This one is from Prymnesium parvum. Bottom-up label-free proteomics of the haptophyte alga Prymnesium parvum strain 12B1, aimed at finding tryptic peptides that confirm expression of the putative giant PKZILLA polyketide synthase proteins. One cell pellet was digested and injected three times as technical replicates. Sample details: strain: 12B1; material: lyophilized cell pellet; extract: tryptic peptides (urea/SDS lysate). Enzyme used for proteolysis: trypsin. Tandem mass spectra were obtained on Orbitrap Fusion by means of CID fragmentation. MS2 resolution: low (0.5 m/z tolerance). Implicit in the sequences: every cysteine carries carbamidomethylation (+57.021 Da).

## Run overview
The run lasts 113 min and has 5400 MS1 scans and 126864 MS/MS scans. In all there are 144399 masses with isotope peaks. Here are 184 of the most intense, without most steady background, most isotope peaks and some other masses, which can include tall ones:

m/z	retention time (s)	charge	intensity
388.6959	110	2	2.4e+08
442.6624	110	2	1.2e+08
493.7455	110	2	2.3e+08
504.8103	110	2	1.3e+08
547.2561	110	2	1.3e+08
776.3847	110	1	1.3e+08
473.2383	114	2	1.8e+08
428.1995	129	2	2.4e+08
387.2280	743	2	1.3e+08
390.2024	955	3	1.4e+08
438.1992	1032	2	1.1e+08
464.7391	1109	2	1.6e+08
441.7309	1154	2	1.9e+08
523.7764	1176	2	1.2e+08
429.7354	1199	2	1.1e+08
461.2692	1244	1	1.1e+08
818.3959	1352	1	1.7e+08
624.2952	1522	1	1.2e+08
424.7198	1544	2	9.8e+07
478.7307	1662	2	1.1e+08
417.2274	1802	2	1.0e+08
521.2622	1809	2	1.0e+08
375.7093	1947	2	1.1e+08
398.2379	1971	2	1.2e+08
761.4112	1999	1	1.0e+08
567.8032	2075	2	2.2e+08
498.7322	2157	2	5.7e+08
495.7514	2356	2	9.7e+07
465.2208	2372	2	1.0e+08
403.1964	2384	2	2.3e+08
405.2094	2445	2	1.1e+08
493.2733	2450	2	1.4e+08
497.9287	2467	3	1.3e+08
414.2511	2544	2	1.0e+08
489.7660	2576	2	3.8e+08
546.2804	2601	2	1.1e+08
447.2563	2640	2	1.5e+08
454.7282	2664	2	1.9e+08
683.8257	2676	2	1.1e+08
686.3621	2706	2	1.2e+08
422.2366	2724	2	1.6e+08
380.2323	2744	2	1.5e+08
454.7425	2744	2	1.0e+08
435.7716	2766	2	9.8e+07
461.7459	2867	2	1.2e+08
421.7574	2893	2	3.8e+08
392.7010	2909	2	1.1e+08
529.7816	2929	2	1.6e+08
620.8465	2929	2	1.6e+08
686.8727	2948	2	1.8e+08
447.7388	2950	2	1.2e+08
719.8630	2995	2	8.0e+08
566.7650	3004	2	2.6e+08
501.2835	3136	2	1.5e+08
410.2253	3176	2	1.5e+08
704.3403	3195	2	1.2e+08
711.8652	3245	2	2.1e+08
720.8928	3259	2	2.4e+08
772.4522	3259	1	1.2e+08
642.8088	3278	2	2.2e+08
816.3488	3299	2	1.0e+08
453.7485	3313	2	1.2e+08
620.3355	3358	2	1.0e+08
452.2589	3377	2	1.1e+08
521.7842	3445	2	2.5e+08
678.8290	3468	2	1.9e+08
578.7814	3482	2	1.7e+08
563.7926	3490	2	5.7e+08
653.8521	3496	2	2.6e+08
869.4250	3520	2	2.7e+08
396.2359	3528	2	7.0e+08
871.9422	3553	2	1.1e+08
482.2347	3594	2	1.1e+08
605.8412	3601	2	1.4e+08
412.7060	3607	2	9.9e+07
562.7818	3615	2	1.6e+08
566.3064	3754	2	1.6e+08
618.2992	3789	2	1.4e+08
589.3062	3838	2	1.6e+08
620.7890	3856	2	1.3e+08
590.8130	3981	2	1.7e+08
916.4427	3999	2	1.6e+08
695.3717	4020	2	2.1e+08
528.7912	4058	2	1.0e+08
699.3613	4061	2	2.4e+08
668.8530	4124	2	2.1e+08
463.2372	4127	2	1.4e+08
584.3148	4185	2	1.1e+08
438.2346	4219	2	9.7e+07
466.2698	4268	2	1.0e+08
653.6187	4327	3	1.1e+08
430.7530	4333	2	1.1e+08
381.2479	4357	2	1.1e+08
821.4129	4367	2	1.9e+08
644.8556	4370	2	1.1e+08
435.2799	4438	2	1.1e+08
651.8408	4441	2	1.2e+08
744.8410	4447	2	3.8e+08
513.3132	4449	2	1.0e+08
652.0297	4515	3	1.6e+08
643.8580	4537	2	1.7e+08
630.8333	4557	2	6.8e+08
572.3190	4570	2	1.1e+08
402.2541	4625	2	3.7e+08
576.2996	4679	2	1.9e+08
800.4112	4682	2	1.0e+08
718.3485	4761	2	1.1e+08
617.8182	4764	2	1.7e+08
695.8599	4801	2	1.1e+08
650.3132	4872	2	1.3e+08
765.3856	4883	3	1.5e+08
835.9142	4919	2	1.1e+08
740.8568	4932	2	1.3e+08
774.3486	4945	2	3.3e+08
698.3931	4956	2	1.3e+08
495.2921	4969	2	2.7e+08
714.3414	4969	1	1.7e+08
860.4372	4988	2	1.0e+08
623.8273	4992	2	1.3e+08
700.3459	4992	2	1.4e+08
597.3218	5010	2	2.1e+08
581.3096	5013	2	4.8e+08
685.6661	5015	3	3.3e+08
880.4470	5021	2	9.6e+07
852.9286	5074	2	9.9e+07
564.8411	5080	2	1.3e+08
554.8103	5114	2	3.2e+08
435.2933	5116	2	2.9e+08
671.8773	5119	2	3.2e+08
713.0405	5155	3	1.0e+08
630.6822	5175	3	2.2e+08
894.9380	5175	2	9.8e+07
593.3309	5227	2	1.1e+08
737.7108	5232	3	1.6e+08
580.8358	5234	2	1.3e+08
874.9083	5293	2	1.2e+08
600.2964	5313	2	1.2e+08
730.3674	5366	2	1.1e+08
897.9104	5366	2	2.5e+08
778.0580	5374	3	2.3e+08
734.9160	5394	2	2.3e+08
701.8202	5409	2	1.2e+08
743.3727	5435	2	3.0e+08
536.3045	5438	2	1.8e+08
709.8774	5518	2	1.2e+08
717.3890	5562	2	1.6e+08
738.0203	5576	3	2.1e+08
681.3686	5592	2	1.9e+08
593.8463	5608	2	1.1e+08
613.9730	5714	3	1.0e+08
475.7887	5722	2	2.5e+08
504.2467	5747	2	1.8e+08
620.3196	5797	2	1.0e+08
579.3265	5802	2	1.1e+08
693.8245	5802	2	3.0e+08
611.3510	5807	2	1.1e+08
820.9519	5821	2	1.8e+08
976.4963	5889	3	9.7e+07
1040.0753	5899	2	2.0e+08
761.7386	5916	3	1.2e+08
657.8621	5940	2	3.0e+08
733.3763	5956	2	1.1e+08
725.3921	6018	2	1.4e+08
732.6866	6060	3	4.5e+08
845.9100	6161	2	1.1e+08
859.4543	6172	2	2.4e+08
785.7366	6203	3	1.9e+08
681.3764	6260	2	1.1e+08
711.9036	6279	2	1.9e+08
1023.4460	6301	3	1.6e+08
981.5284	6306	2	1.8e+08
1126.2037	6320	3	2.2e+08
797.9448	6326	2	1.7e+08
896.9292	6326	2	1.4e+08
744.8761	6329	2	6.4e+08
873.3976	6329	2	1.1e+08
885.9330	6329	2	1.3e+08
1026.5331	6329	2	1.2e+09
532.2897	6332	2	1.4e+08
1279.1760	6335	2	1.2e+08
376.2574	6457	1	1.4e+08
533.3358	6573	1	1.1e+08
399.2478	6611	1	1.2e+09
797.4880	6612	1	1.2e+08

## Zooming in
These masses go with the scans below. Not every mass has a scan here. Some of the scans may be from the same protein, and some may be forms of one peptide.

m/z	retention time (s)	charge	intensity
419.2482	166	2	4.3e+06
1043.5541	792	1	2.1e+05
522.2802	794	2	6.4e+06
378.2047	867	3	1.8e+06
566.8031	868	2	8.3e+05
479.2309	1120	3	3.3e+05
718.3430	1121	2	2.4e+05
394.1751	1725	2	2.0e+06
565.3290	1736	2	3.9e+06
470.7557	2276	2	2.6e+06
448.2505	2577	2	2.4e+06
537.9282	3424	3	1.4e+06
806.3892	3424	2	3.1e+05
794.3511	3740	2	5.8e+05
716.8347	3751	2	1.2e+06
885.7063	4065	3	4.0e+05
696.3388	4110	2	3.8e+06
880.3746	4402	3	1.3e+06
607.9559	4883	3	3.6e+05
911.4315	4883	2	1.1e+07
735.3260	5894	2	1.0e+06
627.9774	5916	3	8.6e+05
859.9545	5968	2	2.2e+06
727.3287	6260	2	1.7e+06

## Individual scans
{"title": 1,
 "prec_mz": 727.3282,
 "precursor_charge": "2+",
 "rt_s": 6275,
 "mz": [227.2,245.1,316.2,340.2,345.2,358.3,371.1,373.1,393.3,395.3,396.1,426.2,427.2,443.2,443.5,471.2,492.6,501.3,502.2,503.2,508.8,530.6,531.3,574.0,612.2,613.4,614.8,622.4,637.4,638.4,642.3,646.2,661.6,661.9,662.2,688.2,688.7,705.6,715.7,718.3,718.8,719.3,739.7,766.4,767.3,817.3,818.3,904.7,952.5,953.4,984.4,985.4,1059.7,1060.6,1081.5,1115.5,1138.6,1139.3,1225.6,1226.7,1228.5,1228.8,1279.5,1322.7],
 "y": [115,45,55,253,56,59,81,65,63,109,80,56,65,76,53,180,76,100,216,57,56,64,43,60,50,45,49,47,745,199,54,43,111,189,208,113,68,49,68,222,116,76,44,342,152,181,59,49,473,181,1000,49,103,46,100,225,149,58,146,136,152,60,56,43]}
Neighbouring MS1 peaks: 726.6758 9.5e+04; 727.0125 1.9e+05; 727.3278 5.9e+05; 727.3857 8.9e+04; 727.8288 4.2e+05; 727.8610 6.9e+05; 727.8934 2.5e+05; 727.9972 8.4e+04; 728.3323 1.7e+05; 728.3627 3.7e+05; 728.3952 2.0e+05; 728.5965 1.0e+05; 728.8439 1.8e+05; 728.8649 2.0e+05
Leading candidate: MPSGEWEPFAFR
P(correct): 99%
Next best: none close
Protein: Calmodulin (AB1Y20_022751, A0AB34JJV4)
Annotation:
m/z 316.2: b3
m/z 345.2: a4
m/z 373.1: b4
m/z 393.3: y3
m/z 502.2: b5
m/z 503.2: b5 isotope
m/z 637.4: y5
m/z 638.4: y5 isotope
m/z 661.9: y11++
m/z 688.2: b6
m/z 718.3: precursor-H2O++
m/z 766.4: y6
m/z 767.3: y6 isotope
m/z 817.3: b7
m/z 818.3: b7 isotope
m/z 952.5: y7
m/z 953.4: y7 isotope
m/z 1081.5: y8
m/z 1138.6: y9
m/z 1225.6: y10
m/z 1226.7: y10 isotope
m/z 1279.5: b11
m/z 1322.7: y11

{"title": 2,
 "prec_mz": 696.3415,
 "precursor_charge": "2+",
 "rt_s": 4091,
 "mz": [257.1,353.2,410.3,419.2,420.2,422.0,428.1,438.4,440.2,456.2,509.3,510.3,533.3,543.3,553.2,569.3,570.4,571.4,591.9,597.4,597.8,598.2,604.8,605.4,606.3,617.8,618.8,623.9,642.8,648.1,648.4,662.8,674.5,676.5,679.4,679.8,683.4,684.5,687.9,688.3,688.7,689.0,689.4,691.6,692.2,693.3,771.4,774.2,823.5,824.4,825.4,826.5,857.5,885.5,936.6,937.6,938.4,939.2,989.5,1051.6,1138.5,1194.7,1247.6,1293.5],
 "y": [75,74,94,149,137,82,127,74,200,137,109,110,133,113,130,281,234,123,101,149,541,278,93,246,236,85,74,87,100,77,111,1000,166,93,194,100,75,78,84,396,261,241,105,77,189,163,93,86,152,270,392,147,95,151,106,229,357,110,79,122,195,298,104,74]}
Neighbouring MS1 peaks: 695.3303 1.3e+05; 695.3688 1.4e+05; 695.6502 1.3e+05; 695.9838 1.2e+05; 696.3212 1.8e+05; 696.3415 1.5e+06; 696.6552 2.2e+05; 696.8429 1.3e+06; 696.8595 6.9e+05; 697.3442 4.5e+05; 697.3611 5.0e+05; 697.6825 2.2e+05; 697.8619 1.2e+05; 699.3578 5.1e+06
Leading candidate: SPASLIMSGESGAGK
P(correct): 90%
Next best: none close
Protein: Calmodulin (AB1Y20_022751, A0AB34JJV4)
Annotation:
m/z 257.1: y3-H2O
m/z 419.2: y5
m/z 428.1: a5
m/z 438.4: b5-H2O
m/z 456.2: b5
m/z 569.3: b6
m/z 605.4: y7
m/z 683.4: b7-NH3
m/z 688.3: precursor-NH3++
m/z 692.2: y8
m/z 823.5: y9
m/z 936.6: y10

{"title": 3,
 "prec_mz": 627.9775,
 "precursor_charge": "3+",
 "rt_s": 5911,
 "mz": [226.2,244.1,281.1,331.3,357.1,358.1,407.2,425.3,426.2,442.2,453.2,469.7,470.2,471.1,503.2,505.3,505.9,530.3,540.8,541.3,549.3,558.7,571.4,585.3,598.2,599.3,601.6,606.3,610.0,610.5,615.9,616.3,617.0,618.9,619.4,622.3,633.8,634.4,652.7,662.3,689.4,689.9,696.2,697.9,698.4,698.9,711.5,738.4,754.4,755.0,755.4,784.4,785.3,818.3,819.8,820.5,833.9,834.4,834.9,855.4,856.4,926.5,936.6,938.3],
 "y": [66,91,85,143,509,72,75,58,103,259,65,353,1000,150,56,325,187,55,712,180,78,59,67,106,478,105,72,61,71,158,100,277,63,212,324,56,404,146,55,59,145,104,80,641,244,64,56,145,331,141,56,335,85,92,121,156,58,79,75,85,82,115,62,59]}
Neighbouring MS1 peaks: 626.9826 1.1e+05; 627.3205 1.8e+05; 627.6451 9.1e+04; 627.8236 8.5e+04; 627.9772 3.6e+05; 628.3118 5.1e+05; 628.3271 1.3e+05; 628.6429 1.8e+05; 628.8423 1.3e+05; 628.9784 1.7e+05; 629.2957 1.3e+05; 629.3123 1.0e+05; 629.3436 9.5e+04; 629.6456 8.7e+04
Leading candidate: ENMLQWAASLHAAQPSK
P(correct): 99%
Next best: none close
Protein: Calmodulin (AB1Y20_022751, A0AB34JJV4)
Annotation:
m/z 226.2: b2-H2O
m/z 244.1: b2
m/z 331.3: y3
m/z 357.1: b3-H2O
m/z 426.2: y8++
m/z 469.7: y9++
m/z 505.3: y10++
m/z 530.3: y5
m/z 540.8: y11++
m/z 585.3: y16+++
m/z 598.2: b5-H2O
m/z 601.6: y6
m/z 616.3: b5
m/z 633.8: y12++
m/z 697.9: y13++
m/z 738.4: y7
m/z 754.4: y14++
m/z 784.4: b6-H2O
m/z 785.3: b6-H2O isotope
m/z 819.8: y15++
m/z 855.4: b7-H2O
m/z 926.5: b8-H2O

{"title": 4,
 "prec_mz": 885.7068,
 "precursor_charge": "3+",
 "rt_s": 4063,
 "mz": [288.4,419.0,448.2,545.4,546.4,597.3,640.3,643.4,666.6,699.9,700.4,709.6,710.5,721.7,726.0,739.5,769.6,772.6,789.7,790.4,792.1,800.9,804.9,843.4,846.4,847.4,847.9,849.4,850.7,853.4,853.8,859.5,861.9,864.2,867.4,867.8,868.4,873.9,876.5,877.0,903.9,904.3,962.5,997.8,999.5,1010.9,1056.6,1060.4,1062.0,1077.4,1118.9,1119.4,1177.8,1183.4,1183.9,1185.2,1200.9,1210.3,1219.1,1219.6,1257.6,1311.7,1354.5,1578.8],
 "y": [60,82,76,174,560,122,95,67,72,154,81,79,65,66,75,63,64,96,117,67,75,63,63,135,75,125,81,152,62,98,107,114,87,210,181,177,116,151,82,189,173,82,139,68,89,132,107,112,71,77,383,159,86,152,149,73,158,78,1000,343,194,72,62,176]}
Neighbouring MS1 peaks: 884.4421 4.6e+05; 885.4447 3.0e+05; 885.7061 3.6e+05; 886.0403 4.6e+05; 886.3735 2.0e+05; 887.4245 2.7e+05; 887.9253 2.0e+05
Leading candidate: AM(+15.99)AEDTDVIDGPNDEGEM(+15.99)FERPGK
P(correct): 90%
Next best: none close
Protein: Cytochrome c domain-containing protein (AB1Y20_002227, A0AB34J8C5)
Annotation:
m/z 789.7: y21+++ or y14++
m/z 847.4: y15++
m/z 849.4: b8
m/z 903.9: y16++
m/z 962.5: b9
m/z 1010.9: y18++
m/z 1077.4: b10
m/z 1118.9: y20++
m/z 1183.4: y21++
m/z 1210.3: y22-H2O++
m/z 1219.1: y22++
m/z 1578.8: y14

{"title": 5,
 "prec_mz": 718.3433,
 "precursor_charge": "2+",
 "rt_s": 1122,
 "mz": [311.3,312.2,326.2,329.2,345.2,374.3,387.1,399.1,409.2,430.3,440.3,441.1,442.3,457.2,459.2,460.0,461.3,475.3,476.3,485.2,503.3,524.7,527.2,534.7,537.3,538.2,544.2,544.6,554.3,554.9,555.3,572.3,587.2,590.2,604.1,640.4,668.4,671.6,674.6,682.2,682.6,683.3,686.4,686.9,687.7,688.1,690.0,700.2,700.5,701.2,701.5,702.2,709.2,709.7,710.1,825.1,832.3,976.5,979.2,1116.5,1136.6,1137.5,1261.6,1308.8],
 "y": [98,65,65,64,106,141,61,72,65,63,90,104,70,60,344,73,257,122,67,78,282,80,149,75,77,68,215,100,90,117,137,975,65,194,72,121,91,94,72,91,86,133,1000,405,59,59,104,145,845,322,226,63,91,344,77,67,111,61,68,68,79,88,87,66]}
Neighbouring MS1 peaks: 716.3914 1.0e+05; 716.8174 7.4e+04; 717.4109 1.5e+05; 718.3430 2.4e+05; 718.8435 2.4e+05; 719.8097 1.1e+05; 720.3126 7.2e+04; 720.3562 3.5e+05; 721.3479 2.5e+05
Leading candidate: KAEQM(+15.99)IEESAQR
P(correct): 99%
Next best: none close
Protein: Calmodulin (AB1Y20_022751, A0AB34JJV4)
Annotation:
m/z 311.3: b3-H2O
m/z 329.2: b3
m/z 374.3: y3
m/z 440.3: b4-NH3
m/z 457.2: b4
m/z 461.3: y4
m/z 554.3: y9++
m/z 572.3: y5-H2O
m/z 587.2: b5-NH3
m/z 590.2: y5
m/z 604.1: b5
m/z 709.7: precursor-H2O++
m/z 832.3: y7
m/z 1116.5: b10-NH3
m/z 1261.6: b11

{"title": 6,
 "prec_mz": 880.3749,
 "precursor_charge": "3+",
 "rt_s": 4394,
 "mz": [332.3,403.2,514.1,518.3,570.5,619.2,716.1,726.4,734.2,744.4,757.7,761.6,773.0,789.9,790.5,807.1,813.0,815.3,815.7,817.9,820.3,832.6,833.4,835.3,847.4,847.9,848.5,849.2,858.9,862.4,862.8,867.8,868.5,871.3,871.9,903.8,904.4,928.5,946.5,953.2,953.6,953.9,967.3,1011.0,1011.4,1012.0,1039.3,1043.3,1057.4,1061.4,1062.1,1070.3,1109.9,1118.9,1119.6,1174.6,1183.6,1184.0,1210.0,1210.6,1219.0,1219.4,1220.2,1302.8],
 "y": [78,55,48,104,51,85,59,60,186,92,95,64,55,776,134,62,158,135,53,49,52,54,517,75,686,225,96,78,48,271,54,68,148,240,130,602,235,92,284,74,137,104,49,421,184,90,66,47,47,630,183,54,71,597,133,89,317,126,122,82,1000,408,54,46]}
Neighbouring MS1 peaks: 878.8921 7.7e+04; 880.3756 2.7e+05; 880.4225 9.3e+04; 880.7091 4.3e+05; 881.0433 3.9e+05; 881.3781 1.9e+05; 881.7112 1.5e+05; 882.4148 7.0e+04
Relative to scan 4, this peptide measures about 16.00 Da lighter. Recurring here: scan 4's y15++, y16++, y18++, y20++, y21++ and y22++. Moved by the same mass: that scan's b8 to 833.4, b9 to 946.5.
Leading candidate: AMAEDTDVIDGPNDEGEM(+15.99)FERPGK
P(correct): 90%
Next best: none close
Protein: Cytochrome c domain-containing protein (AB1Y20_002227, A0AB34J8C5)
Annotation:
m/z 403.2: b4
m/z 518.3: b5
m/z 619.2: b6
m/z 734.2: b7
m/z 761.6: y13++
m/z 789.9: y14++
m/z 833.4: b8
m/z 847.4: y15++
m/z 862.4: y7-H2O
m/z 871.3: b17-H2O++
m/z 903.8: y16++
m/z 928.5: b9-H2O
m/z 946.5: b9
m/z 953.6: y17++
m/z 1011.0: y18++
m/z 1061.4: b10 or y19++
m/z 1118.9: y20++
m/z 1174.6: y21-H2O++
m/z 1183.6: y21++
m/z 1219.4: y22++

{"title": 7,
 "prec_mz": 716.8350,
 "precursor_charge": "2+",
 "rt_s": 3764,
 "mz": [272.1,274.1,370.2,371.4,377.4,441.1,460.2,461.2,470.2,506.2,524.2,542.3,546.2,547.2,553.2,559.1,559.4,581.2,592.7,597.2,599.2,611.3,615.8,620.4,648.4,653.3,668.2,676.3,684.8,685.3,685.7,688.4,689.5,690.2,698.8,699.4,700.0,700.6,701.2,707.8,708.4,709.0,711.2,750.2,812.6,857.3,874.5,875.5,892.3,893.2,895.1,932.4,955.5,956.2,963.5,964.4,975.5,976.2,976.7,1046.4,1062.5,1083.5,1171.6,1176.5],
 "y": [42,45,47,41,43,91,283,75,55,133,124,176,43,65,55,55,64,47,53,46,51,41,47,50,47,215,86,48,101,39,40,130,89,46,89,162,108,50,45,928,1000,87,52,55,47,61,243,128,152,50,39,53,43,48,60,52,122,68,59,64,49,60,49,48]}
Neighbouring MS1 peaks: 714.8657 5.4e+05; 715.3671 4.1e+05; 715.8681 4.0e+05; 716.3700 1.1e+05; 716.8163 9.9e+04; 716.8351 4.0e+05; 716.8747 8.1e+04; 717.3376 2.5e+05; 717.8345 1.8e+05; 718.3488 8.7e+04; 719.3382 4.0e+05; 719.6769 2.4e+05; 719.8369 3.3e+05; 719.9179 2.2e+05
Leading candidate: QEEATGEEVWVR
P(correct): 99%
Next best: none close
Protein: Calmodulin (AB1Y20_022751, A0AB34JJV4)
Annotation:
m/z 274.1: y2
m/z 370.2: b3-NH3
m/z 441.1: b4-NH3
m/z 460.2: y3
m/z 461.2: y3 isotope
m/z 524.2: y9++
m/z 542.3: b5-NH3
m/z 688.4: y5
m/z 707.8: precursor-H2O++
m/z 874.5: y7
m/z 875.5: y7 isotope
m/z 955.5: b9-H2O
m/z 975.5: y8
m/z 1046.4: y9

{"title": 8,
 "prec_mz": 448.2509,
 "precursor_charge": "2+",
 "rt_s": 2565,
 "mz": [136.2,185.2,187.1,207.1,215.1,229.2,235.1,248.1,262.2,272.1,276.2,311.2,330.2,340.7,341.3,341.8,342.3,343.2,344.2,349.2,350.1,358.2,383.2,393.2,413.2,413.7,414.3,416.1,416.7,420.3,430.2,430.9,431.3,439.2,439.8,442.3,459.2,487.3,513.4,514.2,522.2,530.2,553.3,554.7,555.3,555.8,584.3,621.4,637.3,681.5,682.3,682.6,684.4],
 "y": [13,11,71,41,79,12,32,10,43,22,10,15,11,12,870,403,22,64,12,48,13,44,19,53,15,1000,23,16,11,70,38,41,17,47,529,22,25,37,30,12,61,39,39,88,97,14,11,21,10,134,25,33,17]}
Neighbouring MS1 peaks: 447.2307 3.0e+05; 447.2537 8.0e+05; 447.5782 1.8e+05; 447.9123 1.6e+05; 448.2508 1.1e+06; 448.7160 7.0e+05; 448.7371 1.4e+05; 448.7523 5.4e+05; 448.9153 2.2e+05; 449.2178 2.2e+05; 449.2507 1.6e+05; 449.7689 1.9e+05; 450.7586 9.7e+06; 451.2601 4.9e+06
Leading candidate: DVPAGIAPR
P(correct): 99%
Next best: none close
Protein: Cytochrome c domain-containing protein (AB1Y20_002227, A0AB34J8C5)
Annotation:
m/z 187.1: a2
m/z 215.1: b2
m/z 272.1: y2
m/z 341.3: y7++
m/z 343.2: y3
m/z 513.4: y5
m/z 553.3: b6
m/z 681.5: y7
m/z 682.3: y7 isotope

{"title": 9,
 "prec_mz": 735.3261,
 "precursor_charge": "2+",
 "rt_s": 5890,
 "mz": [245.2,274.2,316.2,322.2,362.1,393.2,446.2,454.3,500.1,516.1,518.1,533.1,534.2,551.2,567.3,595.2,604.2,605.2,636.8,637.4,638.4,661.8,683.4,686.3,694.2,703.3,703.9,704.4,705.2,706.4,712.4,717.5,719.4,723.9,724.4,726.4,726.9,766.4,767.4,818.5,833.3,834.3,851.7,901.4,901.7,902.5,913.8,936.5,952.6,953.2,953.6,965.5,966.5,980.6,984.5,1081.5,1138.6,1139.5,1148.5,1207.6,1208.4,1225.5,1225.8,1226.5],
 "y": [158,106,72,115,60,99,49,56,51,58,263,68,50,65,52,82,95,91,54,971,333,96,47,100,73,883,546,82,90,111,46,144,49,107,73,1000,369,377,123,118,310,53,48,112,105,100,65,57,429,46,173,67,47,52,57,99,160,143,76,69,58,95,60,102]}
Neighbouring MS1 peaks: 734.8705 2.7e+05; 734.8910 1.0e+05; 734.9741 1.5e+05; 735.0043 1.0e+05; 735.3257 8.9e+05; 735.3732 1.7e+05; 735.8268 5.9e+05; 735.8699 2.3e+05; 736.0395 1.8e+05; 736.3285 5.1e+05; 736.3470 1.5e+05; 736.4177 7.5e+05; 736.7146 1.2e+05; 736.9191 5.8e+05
Compared with scan 1, this peptide measures about 16.00 Da heavier. Recurring here: scan 1's y3, y5, y6, y7, y8, y9, y10 and y11++. Moved by the same mass: that scan's b5 to 518.1, b7 to 833.3.
Leading candidate: M(+15.99)PSGEWEPFAFR
P(correct): 99%
Next best: none close
Protein: Calmodulin (AB1Y20_022751, A0AB34JJV4)
Annotation:
m/z 245.2: b2
m/z 322.2: y2
m/z 393.2: y3
m/z 500.1: b5-H2O
m/z 518.1: b5
m/z 637.4: y5
m/z 638.4: y5 isotope
m/z 661.8: y11++
m/z 686.3: b6-H2O
m/z 726.4: precursor-H2O++
m/z 766.4: y6
m/z 767.4: y6 isotope
m/z 833.3: b7
m/z 834.3: b7 isotope
m/z 952.6: y7
m/z 1081.5: y8
m/z 1138.6: y9
m/z 1139.5: y9 isotope
m/z 1148.5: b10
m/z 1207.6: y10-H2O
m/z 1208.4: y10-H2O isotope
m/z 1225.5: y10

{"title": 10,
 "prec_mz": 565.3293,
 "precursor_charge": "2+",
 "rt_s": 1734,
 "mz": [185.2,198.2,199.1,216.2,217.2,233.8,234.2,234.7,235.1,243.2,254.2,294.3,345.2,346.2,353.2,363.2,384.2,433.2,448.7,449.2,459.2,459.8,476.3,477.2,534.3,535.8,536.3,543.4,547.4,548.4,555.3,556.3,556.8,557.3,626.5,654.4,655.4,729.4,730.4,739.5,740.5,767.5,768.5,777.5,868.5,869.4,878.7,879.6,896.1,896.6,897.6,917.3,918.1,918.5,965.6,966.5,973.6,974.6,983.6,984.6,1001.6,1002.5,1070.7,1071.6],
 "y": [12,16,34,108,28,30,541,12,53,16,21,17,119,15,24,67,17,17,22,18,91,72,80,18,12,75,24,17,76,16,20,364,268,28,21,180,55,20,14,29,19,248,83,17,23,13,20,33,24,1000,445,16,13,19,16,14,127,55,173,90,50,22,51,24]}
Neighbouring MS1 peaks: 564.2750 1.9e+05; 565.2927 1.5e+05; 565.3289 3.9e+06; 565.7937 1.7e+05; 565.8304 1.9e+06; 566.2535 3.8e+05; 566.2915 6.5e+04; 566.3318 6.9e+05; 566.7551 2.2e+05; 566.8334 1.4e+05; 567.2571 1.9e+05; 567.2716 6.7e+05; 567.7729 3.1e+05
Leading candidate: RPVTTVLESK
P(correct): 99%
Next best: none close
Protein: Calmodulin (AB1Y20_022751, A0AB34JJV4)
Annotation:
m/z 216.2: y2-H2O
m/z 234.2: y2
m/z 254.2: b2
m/z 345.2: y3-H2O
m/z 353.2: b3
m/z 363.2: y3
m/z 459.2: y4-NH3
m/z 476.3: y4
m/z 477.2: y4 isotope
m/z 555.3: b5
m/z 556.3: precursor-H2O++
m/z 626.5: a6
m/z 654.4: b6
m/z 655.4: b6 isotope
m/z 739.5: a7
m/z 767.5: b7
m/z 768.5: b7 isotope
m/z 868.5: a8
m/z 879.6: b8-NH3
m/z 896.6: b8
m/z 897.6: b8 isotope
m/z 973.6: y9
m/z 974.6: y9 isotope
m/z 983.6: b9
m/z 984.6: b9 isotope

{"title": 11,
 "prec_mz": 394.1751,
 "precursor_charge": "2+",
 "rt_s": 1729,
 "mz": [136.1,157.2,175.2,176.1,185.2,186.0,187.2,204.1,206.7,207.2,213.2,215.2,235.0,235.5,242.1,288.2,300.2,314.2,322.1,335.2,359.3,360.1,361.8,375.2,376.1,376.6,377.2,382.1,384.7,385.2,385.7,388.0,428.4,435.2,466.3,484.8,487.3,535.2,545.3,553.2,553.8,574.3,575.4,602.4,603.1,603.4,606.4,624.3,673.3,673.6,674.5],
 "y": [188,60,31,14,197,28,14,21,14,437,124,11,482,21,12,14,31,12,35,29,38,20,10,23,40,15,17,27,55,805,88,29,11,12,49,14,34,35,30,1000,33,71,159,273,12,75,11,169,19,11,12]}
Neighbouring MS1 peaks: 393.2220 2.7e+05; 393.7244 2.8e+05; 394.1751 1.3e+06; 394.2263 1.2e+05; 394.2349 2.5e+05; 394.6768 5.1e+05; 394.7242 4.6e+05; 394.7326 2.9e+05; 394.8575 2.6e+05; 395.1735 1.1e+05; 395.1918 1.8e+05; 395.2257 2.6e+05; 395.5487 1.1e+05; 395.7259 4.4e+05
Leading candidate: YASMMGK
P(correct): 99%
Next best: none close
Protein: Calmodulin (AB1Y20_022751, A0AB34JJV4)
Annotation:
m/z 204.1: y2
m/z 207.2: a2
m/z 235.0: b2
m/z 322.1: b3
m/z 335.2: y3
m/z 385.2: precursor-H2O++
m/z 466.3: y4
m/z 535.2: y5-H2O
m/z 553.2: y5
m/z 624.3: y6

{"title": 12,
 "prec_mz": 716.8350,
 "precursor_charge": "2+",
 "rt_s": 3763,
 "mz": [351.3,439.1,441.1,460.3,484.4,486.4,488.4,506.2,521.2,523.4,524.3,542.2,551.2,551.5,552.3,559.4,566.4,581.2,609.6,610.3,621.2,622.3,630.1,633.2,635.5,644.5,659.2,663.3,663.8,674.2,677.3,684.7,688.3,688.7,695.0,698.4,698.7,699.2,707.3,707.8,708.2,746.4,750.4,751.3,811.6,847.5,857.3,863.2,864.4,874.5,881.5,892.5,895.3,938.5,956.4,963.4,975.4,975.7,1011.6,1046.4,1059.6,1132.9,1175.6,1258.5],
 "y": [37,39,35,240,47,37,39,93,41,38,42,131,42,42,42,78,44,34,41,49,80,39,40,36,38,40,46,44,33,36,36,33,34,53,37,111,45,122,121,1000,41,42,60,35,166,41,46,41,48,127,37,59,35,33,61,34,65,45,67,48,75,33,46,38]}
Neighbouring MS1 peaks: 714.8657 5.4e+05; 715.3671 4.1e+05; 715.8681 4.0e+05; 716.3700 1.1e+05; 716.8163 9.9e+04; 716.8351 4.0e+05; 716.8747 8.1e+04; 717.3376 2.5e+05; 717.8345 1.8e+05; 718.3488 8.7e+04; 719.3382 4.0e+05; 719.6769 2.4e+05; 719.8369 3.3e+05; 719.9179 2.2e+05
Same precursor as scan 7 and at about the same time. The peaks in common include that scan's y3, y5, y7 and y9.
Leading candidate: QEEATGEEVWVR
P(correct): 99%
Next best: none close
Protein: Calmodulin (AB1Y20_022751, A0AB34JJV4)
Annotation:
m/z 441.1: b4-NH3
m/z 460.3: y3
m/z 542.2: b5-NH3
m/z 688.3: y5
m/z 707.8: precursor-H2O++
m/z 874.5: y7
m/z 956.4: b9-NH3
m/z 1046.4: y9
m/z 1175.6: y10
m/z 1258.5: b11

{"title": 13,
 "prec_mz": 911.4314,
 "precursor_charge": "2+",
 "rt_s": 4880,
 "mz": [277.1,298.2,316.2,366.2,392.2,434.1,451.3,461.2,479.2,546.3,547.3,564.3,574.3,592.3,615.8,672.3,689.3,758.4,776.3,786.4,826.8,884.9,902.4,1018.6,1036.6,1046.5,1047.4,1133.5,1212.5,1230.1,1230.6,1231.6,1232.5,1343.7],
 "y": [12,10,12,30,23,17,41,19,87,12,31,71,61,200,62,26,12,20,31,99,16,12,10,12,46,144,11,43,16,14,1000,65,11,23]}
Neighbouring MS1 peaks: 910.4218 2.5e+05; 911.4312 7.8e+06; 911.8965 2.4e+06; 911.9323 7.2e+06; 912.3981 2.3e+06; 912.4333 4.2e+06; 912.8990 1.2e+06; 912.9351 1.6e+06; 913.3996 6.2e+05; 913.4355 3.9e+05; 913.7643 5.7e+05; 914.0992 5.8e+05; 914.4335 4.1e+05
Leading candidate: LSDYLPSPYPNEEAAR
P(correct): 90%
Next best: none close
Protein: Cytochrome c domain-containing protein (AB1Y20_002227, A0AB34J8C5)
Annotation:
m/z 298.2: b3-H2O
m/z 316.2: b3
m/z 451.3: a4
m/z 461.2: b4-H2O
m/z 479.2: b4
m/z 564.3: a5
m/z 574.3: b5-H2O
m/z 592.3: b5
m/z 615.8: y11++
m/z 758.4: b7-H2O
m/z 776.3: b7
m/z 786.4: y7
m/z 1036.6: b9
m/z 1046.5: y9
m/z 1047.4: y9 isotope
m/z 1230.6: y11
m/z 1231.6: y11 isotope
m/z 1343.7: y12

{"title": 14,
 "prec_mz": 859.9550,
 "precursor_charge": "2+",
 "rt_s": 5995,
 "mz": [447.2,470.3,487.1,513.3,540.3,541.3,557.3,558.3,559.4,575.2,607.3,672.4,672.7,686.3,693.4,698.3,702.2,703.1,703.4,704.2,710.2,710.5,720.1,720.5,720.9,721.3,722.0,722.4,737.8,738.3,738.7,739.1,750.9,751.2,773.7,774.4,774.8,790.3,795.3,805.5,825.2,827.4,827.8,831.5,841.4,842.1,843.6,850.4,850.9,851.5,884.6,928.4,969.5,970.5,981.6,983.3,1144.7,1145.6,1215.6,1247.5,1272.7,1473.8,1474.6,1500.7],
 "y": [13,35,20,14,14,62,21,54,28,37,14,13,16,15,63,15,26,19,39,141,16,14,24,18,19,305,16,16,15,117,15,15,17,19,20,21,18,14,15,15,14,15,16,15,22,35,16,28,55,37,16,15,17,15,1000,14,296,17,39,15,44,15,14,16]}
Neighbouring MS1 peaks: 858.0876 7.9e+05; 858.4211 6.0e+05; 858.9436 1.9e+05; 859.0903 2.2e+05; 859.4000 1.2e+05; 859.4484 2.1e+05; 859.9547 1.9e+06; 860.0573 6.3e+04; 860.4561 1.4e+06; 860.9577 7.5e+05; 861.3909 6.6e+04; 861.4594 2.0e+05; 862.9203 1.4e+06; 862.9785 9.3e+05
Leading candidate: FANNGAYPPDLSLIVK
P(correct): 99%
Next best: none close
Protein: Cytochrome c domain-containing protein (AB1Y20_002227, A0AB34J8C5)
Annotation:
m/z 541.3: y5-H2O
m/z 557.3: b6-H2O
m/z 558.3: b6-NH3
m/z 559.4: y5
m/z 575.2: b6
m/z 720.1: b7-H2O
m/z 721.3: b7-NH3
m/z 738.3: b7
m/z 850.9: precursor-H2O++
m/z 981.6: y9
m/z 1144.7: y10
m/z 1145.6: y10 isotope
m/z 1215.6: y11
m/z 1272.7: y12

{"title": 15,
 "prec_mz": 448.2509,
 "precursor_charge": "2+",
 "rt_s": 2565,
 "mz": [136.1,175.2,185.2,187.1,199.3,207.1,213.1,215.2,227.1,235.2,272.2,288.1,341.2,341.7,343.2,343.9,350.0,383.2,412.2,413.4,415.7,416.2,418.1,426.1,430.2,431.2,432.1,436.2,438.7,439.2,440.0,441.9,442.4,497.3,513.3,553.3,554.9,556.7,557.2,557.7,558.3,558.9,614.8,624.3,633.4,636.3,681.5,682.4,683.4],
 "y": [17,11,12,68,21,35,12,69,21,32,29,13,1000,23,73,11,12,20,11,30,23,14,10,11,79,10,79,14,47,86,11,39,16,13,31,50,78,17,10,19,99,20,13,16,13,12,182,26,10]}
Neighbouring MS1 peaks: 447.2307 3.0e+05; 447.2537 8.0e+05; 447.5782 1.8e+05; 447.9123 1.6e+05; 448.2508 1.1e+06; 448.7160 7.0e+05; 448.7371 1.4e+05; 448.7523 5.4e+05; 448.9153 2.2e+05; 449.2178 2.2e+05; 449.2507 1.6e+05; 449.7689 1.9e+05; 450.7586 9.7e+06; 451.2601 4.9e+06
The same precursor as scan 8 and at about the same time. Shared peaks include that scan's b2, b6, y2, y3, y5, y7 and y7++.
Leading candidate: DVPAGIAPR
P(correct): 99%
Next best: none close
Protein: Cytochrome c domain-containing protein (AB1Y20_002227, A0AB34J8C5)
Annotation:
m/z 187.1: a2
m/z 215.2: b2
m/z 272.2: y2
m/z 341.2: y7++
m/z 343.2: y3
m/z 513.3: y5
m/z 553.3: b6
m/z 681.5: y7
m/z 682.4: y7 isotope

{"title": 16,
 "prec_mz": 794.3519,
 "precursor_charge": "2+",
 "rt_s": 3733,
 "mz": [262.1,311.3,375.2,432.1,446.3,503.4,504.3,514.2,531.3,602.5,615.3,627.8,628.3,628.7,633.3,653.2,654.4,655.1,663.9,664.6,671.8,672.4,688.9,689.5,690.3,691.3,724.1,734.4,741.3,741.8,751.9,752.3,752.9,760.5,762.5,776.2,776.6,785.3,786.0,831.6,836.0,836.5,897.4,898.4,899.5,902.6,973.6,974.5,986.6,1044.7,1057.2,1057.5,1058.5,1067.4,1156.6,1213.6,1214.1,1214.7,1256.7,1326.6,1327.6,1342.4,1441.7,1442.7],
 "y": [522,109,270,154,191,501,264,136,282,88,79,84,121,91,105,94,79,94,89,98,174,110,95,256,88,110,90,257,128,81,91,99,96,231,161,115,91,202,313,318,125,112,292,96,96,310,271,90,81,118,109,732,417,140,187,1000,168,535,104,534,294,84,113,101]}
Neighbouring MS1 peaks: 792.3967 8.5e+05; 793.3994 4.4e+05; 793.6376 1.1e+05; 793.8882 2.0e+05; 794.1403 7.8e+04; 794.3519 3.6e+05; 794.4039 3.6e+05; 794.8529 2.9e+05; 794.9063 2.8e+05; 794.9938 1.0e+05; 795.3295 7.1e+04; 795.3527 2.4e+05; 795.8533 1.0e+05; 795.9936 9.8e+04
Leading candidate: NM(+15.99)IGVCYTEEEVK
P(correct): 99%
Next best: none close
Protein: Cytochrome c domain-containing protein (AB1Y20_002227, A0AB34J8C5)
Annotation:
m/z 262.1: b2
m/z 375.2: b3 or y3
m/z 432.1: b4
m/z 504.3: y4
m/z 514.2: b5-NH3
m/z 531.3: b5
m/z 615.3: y5-H2O
m/z 633.3: y5
m/z 663.9: y11++
m/z 691.3: b6
m/z 734.4: y6
m/z 785.3: precursor-H2O++
m/z 897.4: y7
m/z 898.4: y7 isotope
m/z 1057.5: y8
m/z 1058.5: y8 isotope
m/z 1067.4: b9-NH3
m/z 1156.6: y9
m/z 1213.6: y10
m/z 1326.6: y11
m/z 1327.6: y11 isotope
m/z 1441.7: b12
m/z 1442.7: b12 isotope

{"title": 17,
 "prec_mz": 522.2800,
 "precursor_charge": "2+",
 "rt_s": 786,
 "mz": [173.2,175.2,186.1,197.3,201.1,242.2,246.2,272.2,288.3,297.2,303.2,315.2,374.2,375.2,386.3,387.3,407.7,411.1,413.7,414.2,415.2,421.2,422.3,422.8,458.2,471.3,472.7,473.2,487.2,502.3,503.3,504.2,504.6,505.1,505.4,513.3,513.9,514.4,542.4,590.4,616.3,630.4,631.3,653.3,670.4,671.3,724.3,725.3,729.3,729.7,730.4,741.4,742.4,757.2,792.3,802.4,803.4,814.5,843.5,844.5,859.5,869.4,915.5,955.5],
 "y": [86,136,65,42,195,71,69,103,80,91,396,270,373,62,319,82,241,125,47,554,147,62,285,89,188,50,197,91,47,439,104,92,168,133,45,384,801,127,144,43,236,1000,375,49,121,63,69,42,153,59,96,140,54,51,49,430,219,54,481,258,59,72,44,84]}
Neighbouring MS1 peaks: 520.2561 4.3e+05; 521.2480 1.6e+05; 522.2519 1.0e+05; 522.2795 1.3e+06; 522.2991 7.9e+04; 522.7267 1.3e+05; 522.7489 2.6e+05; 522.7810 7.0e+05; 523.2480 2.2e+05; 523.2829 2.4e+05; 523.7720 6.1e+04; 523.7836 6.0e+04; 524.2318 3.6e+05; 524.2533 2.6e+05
Leading candidate: VTNVQQAGAR
P(correct): 99%
Next best: none close
Protein: Calmodulin (AB1Y20_022751, A0AB34JJV4)
Annotation:
m/z 173.2: a2
m/z 175.2: y1
m/z 201.1: b2
m/z 246.2: y2
m/z 297.2: b3-H2O
m/z 303.2: y3
m/z 315.2: b3
m/z 374.2: y4
m/z 375.2: y4 isotope
m/z 386.3: a4
m/z 414.2: b4
m/z 415.2: b4 isotope
m/z 422.3: y8++
m/z 472.7: y9++
m/z 502.3: y5
m/z 503.3: y5 isotope
m/z 513.3: precursor-H2O++
m/z 542.4: b5
m/z 630.4: y6
m/z 631.3: y6 isotope
m/z 653.3: b6-NH3
m/z 670.4: b6
m/z 671.3: b6 isotope
m/z 724.3: b7-NH3
m/z 725.3: b7-NH3 isotope
m/z 729.3: y7
m/z 741.4: b7
m/z 742.4: b7 isotope
m/z 843.5: y8
m/z 844.5: y8 isotope
m/z 869.4: b9

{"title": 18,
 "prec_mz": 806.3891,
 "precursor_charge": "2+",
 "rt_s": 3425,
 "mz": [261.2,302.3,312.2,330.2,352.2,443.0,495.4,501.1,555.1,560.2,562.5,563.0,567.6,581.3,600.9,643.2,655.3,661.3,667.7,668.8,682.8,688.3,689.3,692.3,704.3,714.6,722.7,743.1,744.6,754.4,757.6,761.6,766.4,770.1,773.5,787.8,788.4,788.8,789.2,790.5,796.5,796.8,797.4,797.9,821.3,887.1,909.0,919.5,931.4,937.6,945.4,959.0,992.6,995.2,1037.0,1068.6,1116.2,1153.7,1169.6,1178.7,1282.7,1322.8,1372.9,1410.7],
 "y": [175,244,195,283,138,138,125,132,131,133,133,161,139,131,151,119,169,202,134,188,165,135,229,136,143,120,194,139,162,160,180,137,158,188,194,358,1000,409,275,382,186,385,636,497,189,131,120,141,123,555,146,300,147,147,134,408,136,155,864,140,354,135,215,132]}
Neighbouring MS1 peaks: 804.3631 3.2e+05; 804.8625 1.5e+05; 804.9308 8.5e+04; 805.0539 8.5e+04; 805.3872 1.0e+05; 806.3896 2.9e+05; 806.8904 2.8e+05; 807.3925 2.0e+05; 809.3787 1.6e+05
Leading candidate: NSQLTMFTEEQKR
P(correct): 99%
Next best: none close
Protein: Calmodulin (AB1Y20_022751, A0AB34JJV4)
Annotation:
m/z 302.3: a3
m/z 312.2: b3-H2O
m/z 330.2: b3
m/z 560.2: y4
m/z 689.3: y5
m/z 790.5: y6
m/z 797.4: precursor-H2O++
m/z 919.5: y7-H2O
m/z 937.6: y7
m/z 1068.6: y8
m/z 1169.6: y9
m/z 1282.7: y10
m/z 1410.7: y11

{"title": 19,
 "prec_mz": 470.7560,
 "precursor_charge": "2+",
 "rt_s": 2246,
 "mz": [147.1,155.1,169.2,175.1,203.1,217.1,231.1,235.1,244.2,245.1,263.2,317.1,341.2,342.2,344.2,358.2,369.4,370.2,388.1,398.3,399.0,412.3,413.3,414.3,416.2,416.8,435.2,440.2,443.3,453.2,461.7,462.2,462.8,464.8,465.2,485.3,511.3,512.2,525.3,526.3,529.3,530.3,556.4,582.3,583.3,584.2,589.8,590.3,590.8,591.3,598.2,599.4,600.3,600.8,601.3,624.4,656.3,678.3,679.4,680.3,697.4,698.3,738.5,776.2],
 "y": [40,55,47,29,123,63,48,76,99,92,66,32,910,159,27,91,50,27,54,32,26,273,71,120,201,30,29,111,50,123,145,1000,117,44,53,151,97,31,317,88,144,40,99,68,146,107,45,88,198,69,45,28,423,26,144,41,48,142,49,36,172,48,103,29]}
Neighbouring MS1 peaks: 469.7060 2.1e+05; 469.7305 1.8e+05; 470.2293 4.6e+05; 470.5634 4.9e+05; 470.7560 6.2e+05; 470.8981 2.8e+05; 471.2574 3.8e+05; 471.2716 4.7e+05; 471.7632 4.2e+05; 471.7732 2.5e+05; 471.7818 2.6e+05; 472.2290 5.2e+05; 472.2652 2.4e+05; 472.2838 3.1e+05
Leading candidate: SDNVLAPPK
P(correct): 99%
Next best: none close
Protein: Cytochrome c domain-containing protein (AB1Y20_002227, A0AB34J8C5)
Annotation:
m/z 147.1: y1
m/z 175.1: a2
m/z 203.1: b2
m/z 244.2: y2
m/z 263.2: y5++
m/z 317.1: b3
m/z 341.2: y3
m/z 398.3: b4-H2O
m/z 412.3: y4
m/z 413.3: y4 isotope
m/z 416.2: b4
m/z 462.2: precursor-H2O++
m/z 511.3: b5-H2O
m/z 525.3: y5
m/z 526.3: y5 isotope
m/z 529.3: b5
m/z 530.3: b5 isotope
m/z 582.3: b6-H2O
m/z 583.3: b6-NH3
m/z 600.3: b6
m/z 624.4: y6
m/z 697.4: b7
m/z 698.3: b7 isotope
m/z 738.5: y7

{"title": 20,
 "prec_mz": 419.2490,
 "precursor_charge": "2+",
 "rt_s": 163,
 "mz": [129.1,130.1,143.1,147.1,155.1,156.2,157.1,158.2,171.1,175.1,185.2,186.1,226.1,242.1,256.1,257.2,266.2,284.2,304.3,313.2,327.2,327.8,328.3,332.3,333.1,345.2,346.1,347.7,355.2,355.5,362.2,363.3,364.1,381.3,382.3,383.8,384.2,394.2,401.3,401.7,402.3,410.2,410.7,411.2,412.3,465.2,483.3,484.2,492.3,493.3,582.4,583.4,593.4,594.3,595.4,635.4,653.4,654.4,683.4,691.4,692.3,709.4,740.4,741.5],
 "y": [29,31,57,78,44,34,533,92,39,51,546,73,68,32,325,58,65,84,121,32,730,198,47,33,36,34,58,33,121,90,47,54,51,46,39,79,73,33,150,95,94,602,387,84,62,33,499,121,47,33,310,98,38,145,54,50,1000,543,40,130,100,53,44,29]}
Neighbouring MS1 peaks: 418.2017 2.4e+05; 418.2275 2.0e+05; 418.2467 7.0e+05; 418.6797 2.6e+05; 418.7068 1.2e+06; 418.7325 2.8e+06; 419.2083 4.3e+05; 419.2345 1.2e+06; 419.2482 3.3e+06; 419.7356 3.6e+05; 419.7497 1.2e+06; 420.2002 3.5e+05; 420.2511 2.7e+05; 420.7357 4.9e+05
Leading candidate: AIAVAQHK
P(correct): 99%
Next best: none close
Protein: Calmodulin (AB1Y20_022751, A0AB34JJV4)
Annotation:
m/z 129.1: y1-H2O
m/z 130.1: y1-NH3
m/z 147.1: y1
m/z 157.1: a2
m/z 185.2: b2
m/z 256.1: b3
m/z 266.2: y2-H2O
m/z 284.2: y2
m/z 327.2: y6++
m/z 355.2: b4
m/z 394.2: y3-H2O
m/z 410.2: precursor-H2O++
m/z 412.3: y3
m/z 483.3: y4
m/z 484.2: y4 isotope
m/z 582.4: y5
m/z 583.4: y5 isotope
m/z 635.4: y6-H2O
m/z 653.4: y6
m/z 654.4: y6 isotope
m/z 691.4: b7

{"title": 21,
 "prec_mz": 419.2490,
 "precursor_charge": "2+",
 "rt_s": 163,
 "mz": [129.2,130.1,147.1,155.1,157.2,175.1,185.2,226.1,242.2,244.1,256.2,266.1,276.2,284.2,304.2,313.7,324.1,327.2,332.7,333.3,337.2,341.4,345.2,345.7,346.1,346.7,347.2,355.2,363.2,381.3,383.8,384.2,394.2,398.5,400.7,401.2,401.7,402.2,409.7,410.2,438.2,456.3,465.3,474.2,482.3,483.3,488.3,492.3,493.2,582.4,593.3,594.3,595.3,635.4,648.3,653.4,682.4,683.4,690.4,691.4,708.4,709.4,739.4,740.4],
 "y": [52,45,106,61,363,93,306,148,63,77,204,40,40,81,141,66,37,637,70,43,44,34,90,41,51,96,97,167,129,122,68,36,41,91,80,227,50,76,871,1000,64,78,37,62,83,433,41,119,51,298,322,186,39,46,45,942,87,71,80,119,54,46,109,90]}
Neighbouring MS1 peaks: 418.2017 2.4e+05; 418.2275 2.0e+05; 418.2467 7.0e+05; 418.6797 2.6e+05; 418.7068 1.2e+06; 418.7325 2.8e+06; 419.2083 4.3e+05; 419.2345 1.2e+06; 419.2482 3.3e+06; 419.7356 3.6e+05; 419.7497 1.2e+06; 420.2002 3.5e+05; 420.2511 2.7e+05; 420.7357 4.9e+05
The same precursor as scan 20 and at about the same time. Recurring here: scan 20's b4, b7, y1, y2, y4, y5, y6 and y6++.
Leading candidate: AIAVAQHK
P(correct): 99%
Next best: none close
Protein: Calmodulin (AB1Y20_022751, A0AB34JJV4)
Annotation:
m/z 129.2: y1-H2O
m/z 147.1: y1
m/z 157.2: a2
m/z 185.2: b2
m/z 242.2: y4++
m/z 256.2: b3
m/z 284.2: y2
m/z 327.2: y6++
m/z 355.2: b4
m/z 383.8: y7++
m/z 410.2: precursor-H2O++
m/z 465.3: y4-H2O
m/z 483.3: y4
m/z 582.4: y5
m/z 635.4: y6-H2O
m/z 653.4: y6
m/z 691.4: b7

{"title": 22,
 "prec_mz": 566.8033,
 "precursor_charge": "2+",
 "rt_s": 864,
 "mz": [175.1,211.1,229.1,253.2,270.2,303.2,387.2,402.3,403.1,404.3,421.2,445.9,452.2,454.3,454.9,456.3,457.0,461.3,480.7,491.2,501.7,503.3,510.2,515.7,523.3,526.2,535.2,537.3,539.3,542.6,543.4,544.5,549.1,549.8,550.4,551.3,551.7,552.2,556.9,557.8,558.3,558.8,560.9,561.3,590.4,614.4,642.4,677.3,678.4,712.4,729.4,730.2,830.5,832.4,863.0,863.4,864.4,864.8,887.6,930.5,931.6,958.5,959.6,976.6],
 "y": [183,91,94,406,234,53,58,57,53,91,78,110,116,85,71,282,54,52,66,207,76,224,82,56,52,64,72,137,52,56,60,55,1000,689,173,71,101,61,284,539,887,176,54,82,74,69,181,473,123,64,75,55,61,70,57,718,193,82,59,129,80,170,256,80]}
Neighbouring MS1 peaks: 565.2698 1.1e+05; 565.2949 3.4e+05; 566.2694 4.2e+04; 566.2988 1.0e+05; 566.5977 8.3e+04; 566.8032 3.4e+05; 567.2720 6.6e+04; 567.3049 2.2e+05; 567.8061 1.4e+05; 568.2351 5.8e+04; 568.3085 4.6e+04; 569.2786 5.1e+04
Leading candidate: LRGESVSTGAR
P(correct): 99%
Next best: none close
Protein: Calmodulin (AB1Y20_022751, A0AB34JJV4)
Annotation:
m/z 175.1: y1
m/z 229.1: y2-NH3
m/z 253.2: b2-NH3
m/z 270.2: b2
m/z 303.2: y3
m/z 387.2: y4-NH3
m/z 404.3: y4
m/z 456.3: b4
m/z 491.2: y5
m/z 526.2: b5-NH3
m/z 543.4: b5
m/z 558.3: precursor-H2O++
m/z 590.4: y6
m/z 614.4: a6
m/z 642.4: b6
m/z 677.3: y7
m/z 678.4: y7 isotope
m/z 712.4: b7-NH3
m/z 729.4: b7
m/z 830.5: b8
m/z 863.4: y9
m/z 864.4: y9 isotope
m/z 887.6: b9
m/z 930.5: a10
m/z 958.5: b10

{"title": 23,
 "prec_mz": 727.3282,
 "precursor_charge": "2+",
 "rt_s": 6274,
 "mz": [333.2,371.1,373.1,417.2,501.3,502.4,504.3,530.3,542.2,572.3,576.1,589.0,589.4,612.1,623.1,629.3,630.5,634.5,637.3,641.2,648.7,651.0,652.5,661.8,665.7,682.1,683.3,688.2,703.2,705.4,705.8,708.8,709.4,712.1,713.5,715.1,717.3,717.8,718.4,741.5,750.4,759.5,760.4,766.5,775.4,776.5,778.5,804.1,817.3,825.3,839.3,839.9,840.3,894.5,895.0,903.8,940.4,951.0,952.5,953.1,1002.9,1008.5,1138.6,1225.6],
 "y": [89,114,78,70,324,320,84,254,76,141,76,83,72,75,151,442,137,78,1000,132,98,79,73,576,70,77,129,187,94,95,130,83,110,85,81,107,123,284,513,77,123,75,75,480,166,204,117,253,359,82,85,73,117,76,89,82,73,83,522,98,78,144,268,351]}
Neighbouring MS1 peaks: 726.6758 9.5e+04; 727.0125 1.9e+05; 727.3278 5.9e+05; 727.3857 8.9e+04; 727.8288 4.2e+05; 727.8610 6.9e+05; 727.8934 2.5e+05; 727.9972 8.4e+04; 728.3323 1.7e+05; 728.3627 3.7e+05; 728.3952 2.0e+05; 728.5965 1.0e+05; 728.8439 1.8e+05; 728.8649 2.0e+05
Same precursor as scan 1 and at about the same time. The peaks in common include that scan's b6, b7, y5, y6, y7, y9, y10 and y11++.
Leading candidate: MPSGEWEPFAFR
P(correct): 99%
Next best: none close
Protein: Calmodulin (AB1Y20_022751, A0AB34JJV4)
Annotation:
m/z 373.1: b4
m/z 637.3: y5
m/z 661.8: y11++
m/z 688.2: b6
m/z 718.4: precursor-H2O++
m/z 766.5: y6
m/z 817.3: b7
m/z 952.5: y7
m/z 1138.6: y9
m/z 1225.6: y10

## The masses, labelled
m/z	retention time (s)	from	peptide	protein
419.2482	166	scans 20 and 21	AIAVAQHK	Calmodulin (A0AB34JJV4)
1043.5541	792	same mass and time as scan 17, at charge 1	VTNVQQAGAR	Calmodulin (A0AB34JJV4)
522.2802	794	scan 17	VTNVQQAGAR	Calmodulin (A0AB34JJV4)
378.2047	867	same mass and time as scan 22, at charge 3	LRGESVSTGAR	Calmodulin (A0AB34JJV4)
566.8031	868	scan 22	LRGESVSTGAR	Calmodulin (A0AB34JJV4)
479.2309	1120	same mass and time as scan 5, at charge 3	KAEQM(+15.99)IEESAQR	Calmodulin (A0AB34JJV4)
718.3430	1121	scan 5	KAEQM(+15.99)IEESAQR	Calmodulin (A0AB34JJV4)
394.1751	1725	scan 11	YASMMGK	Calmodulin (A0AB34JJV4)
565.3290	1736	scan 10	RPVTTVLESK	Calmodulin (A0AB34JJV4)
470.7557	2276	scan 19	SDNVLAPPK	Cytochrome c domain-containing protein (A0AB34J8C5)
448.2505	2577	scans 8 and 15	DVPAGIAPR	Cytochrome c domain-containing protein (A0AB34J8C5)
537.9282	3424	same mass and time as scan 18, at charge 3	NSQLTMFTEEQKR	Calmodulin (A0AB34JJV4)
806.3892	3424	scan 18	NSQLTMFTEEQKR	Calmodulin (A0AB34JJV4)
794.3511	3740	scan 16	NM(+15.99)IGVCYTEEEVK	Cytochrome c domain-containing protein (A0AB34J8C5)
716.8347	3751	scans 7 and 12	QEEATGEEVWVR	Calmodulin (A0AB34JJV4)
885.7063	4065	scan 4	AM(+15.99)AEDTDVIDGPNDEGEM(+15.99)FERPGK	Cytochrome c domain-containing protein (A0AB34J8C5)
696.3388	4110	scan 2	SPASLIMSGESGAGK	Calmodulin (A0AB34JJV4)
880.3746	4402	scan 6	AMAEDTDVIDGPNDEGEM(+15.99)FERPGK	Cytochrome c domain-containing protein (A0AB34J8C5)
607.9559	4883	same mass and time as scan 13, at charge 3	LSDYLPSPYPNEEAAR	Cytochrome c domain-containing protein (A0AB34J8C5)
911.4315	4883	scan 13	LSDYLPSPYPNEEAAR	Cytochrome c domain-containing protein (A0AB34J8C5)
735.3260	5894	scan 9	M(+15.99)PSGEWEPFAFR	Calmodulin (A0AB34JJV4)
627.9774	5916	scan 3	ENMLQWAASLHAAQPSK	Calmodulin (A0AB34JJV4)
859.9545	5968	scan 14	FANNGAYPPDLSLIVK	Cytochrome c domain-containing protein (A0AB34J8C5)
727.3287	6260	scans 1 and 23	MPSGEWEPFAFR	Calmodulin (A0AB34JJV4)

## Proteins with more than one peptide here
- Scans 1, 2, 3, 5, 7, 9, 10, 11, 12, 17, 18, 20, 21, 22 and 23: 11 peptides of Calmodulin (AB1Y20_022751, A0AB34JJV4). These scans cover residues 78-87, 202-216, 758-764, 860-867, 964-975, 1140-1149, 1154-1165, 1328-1344, 1365-1376, 1383-1395 and 1602-1612 of its 1780 residues.
- Scans 4, 6, 8, 13, 14, 15, 16 and 19: 6 peptides of Cytochrome c domain-containing protein (AB1Y20_002227, A0AB34J8C5). These scans cover residues 46-54, 95-163 and 181-189 of its 283 residues.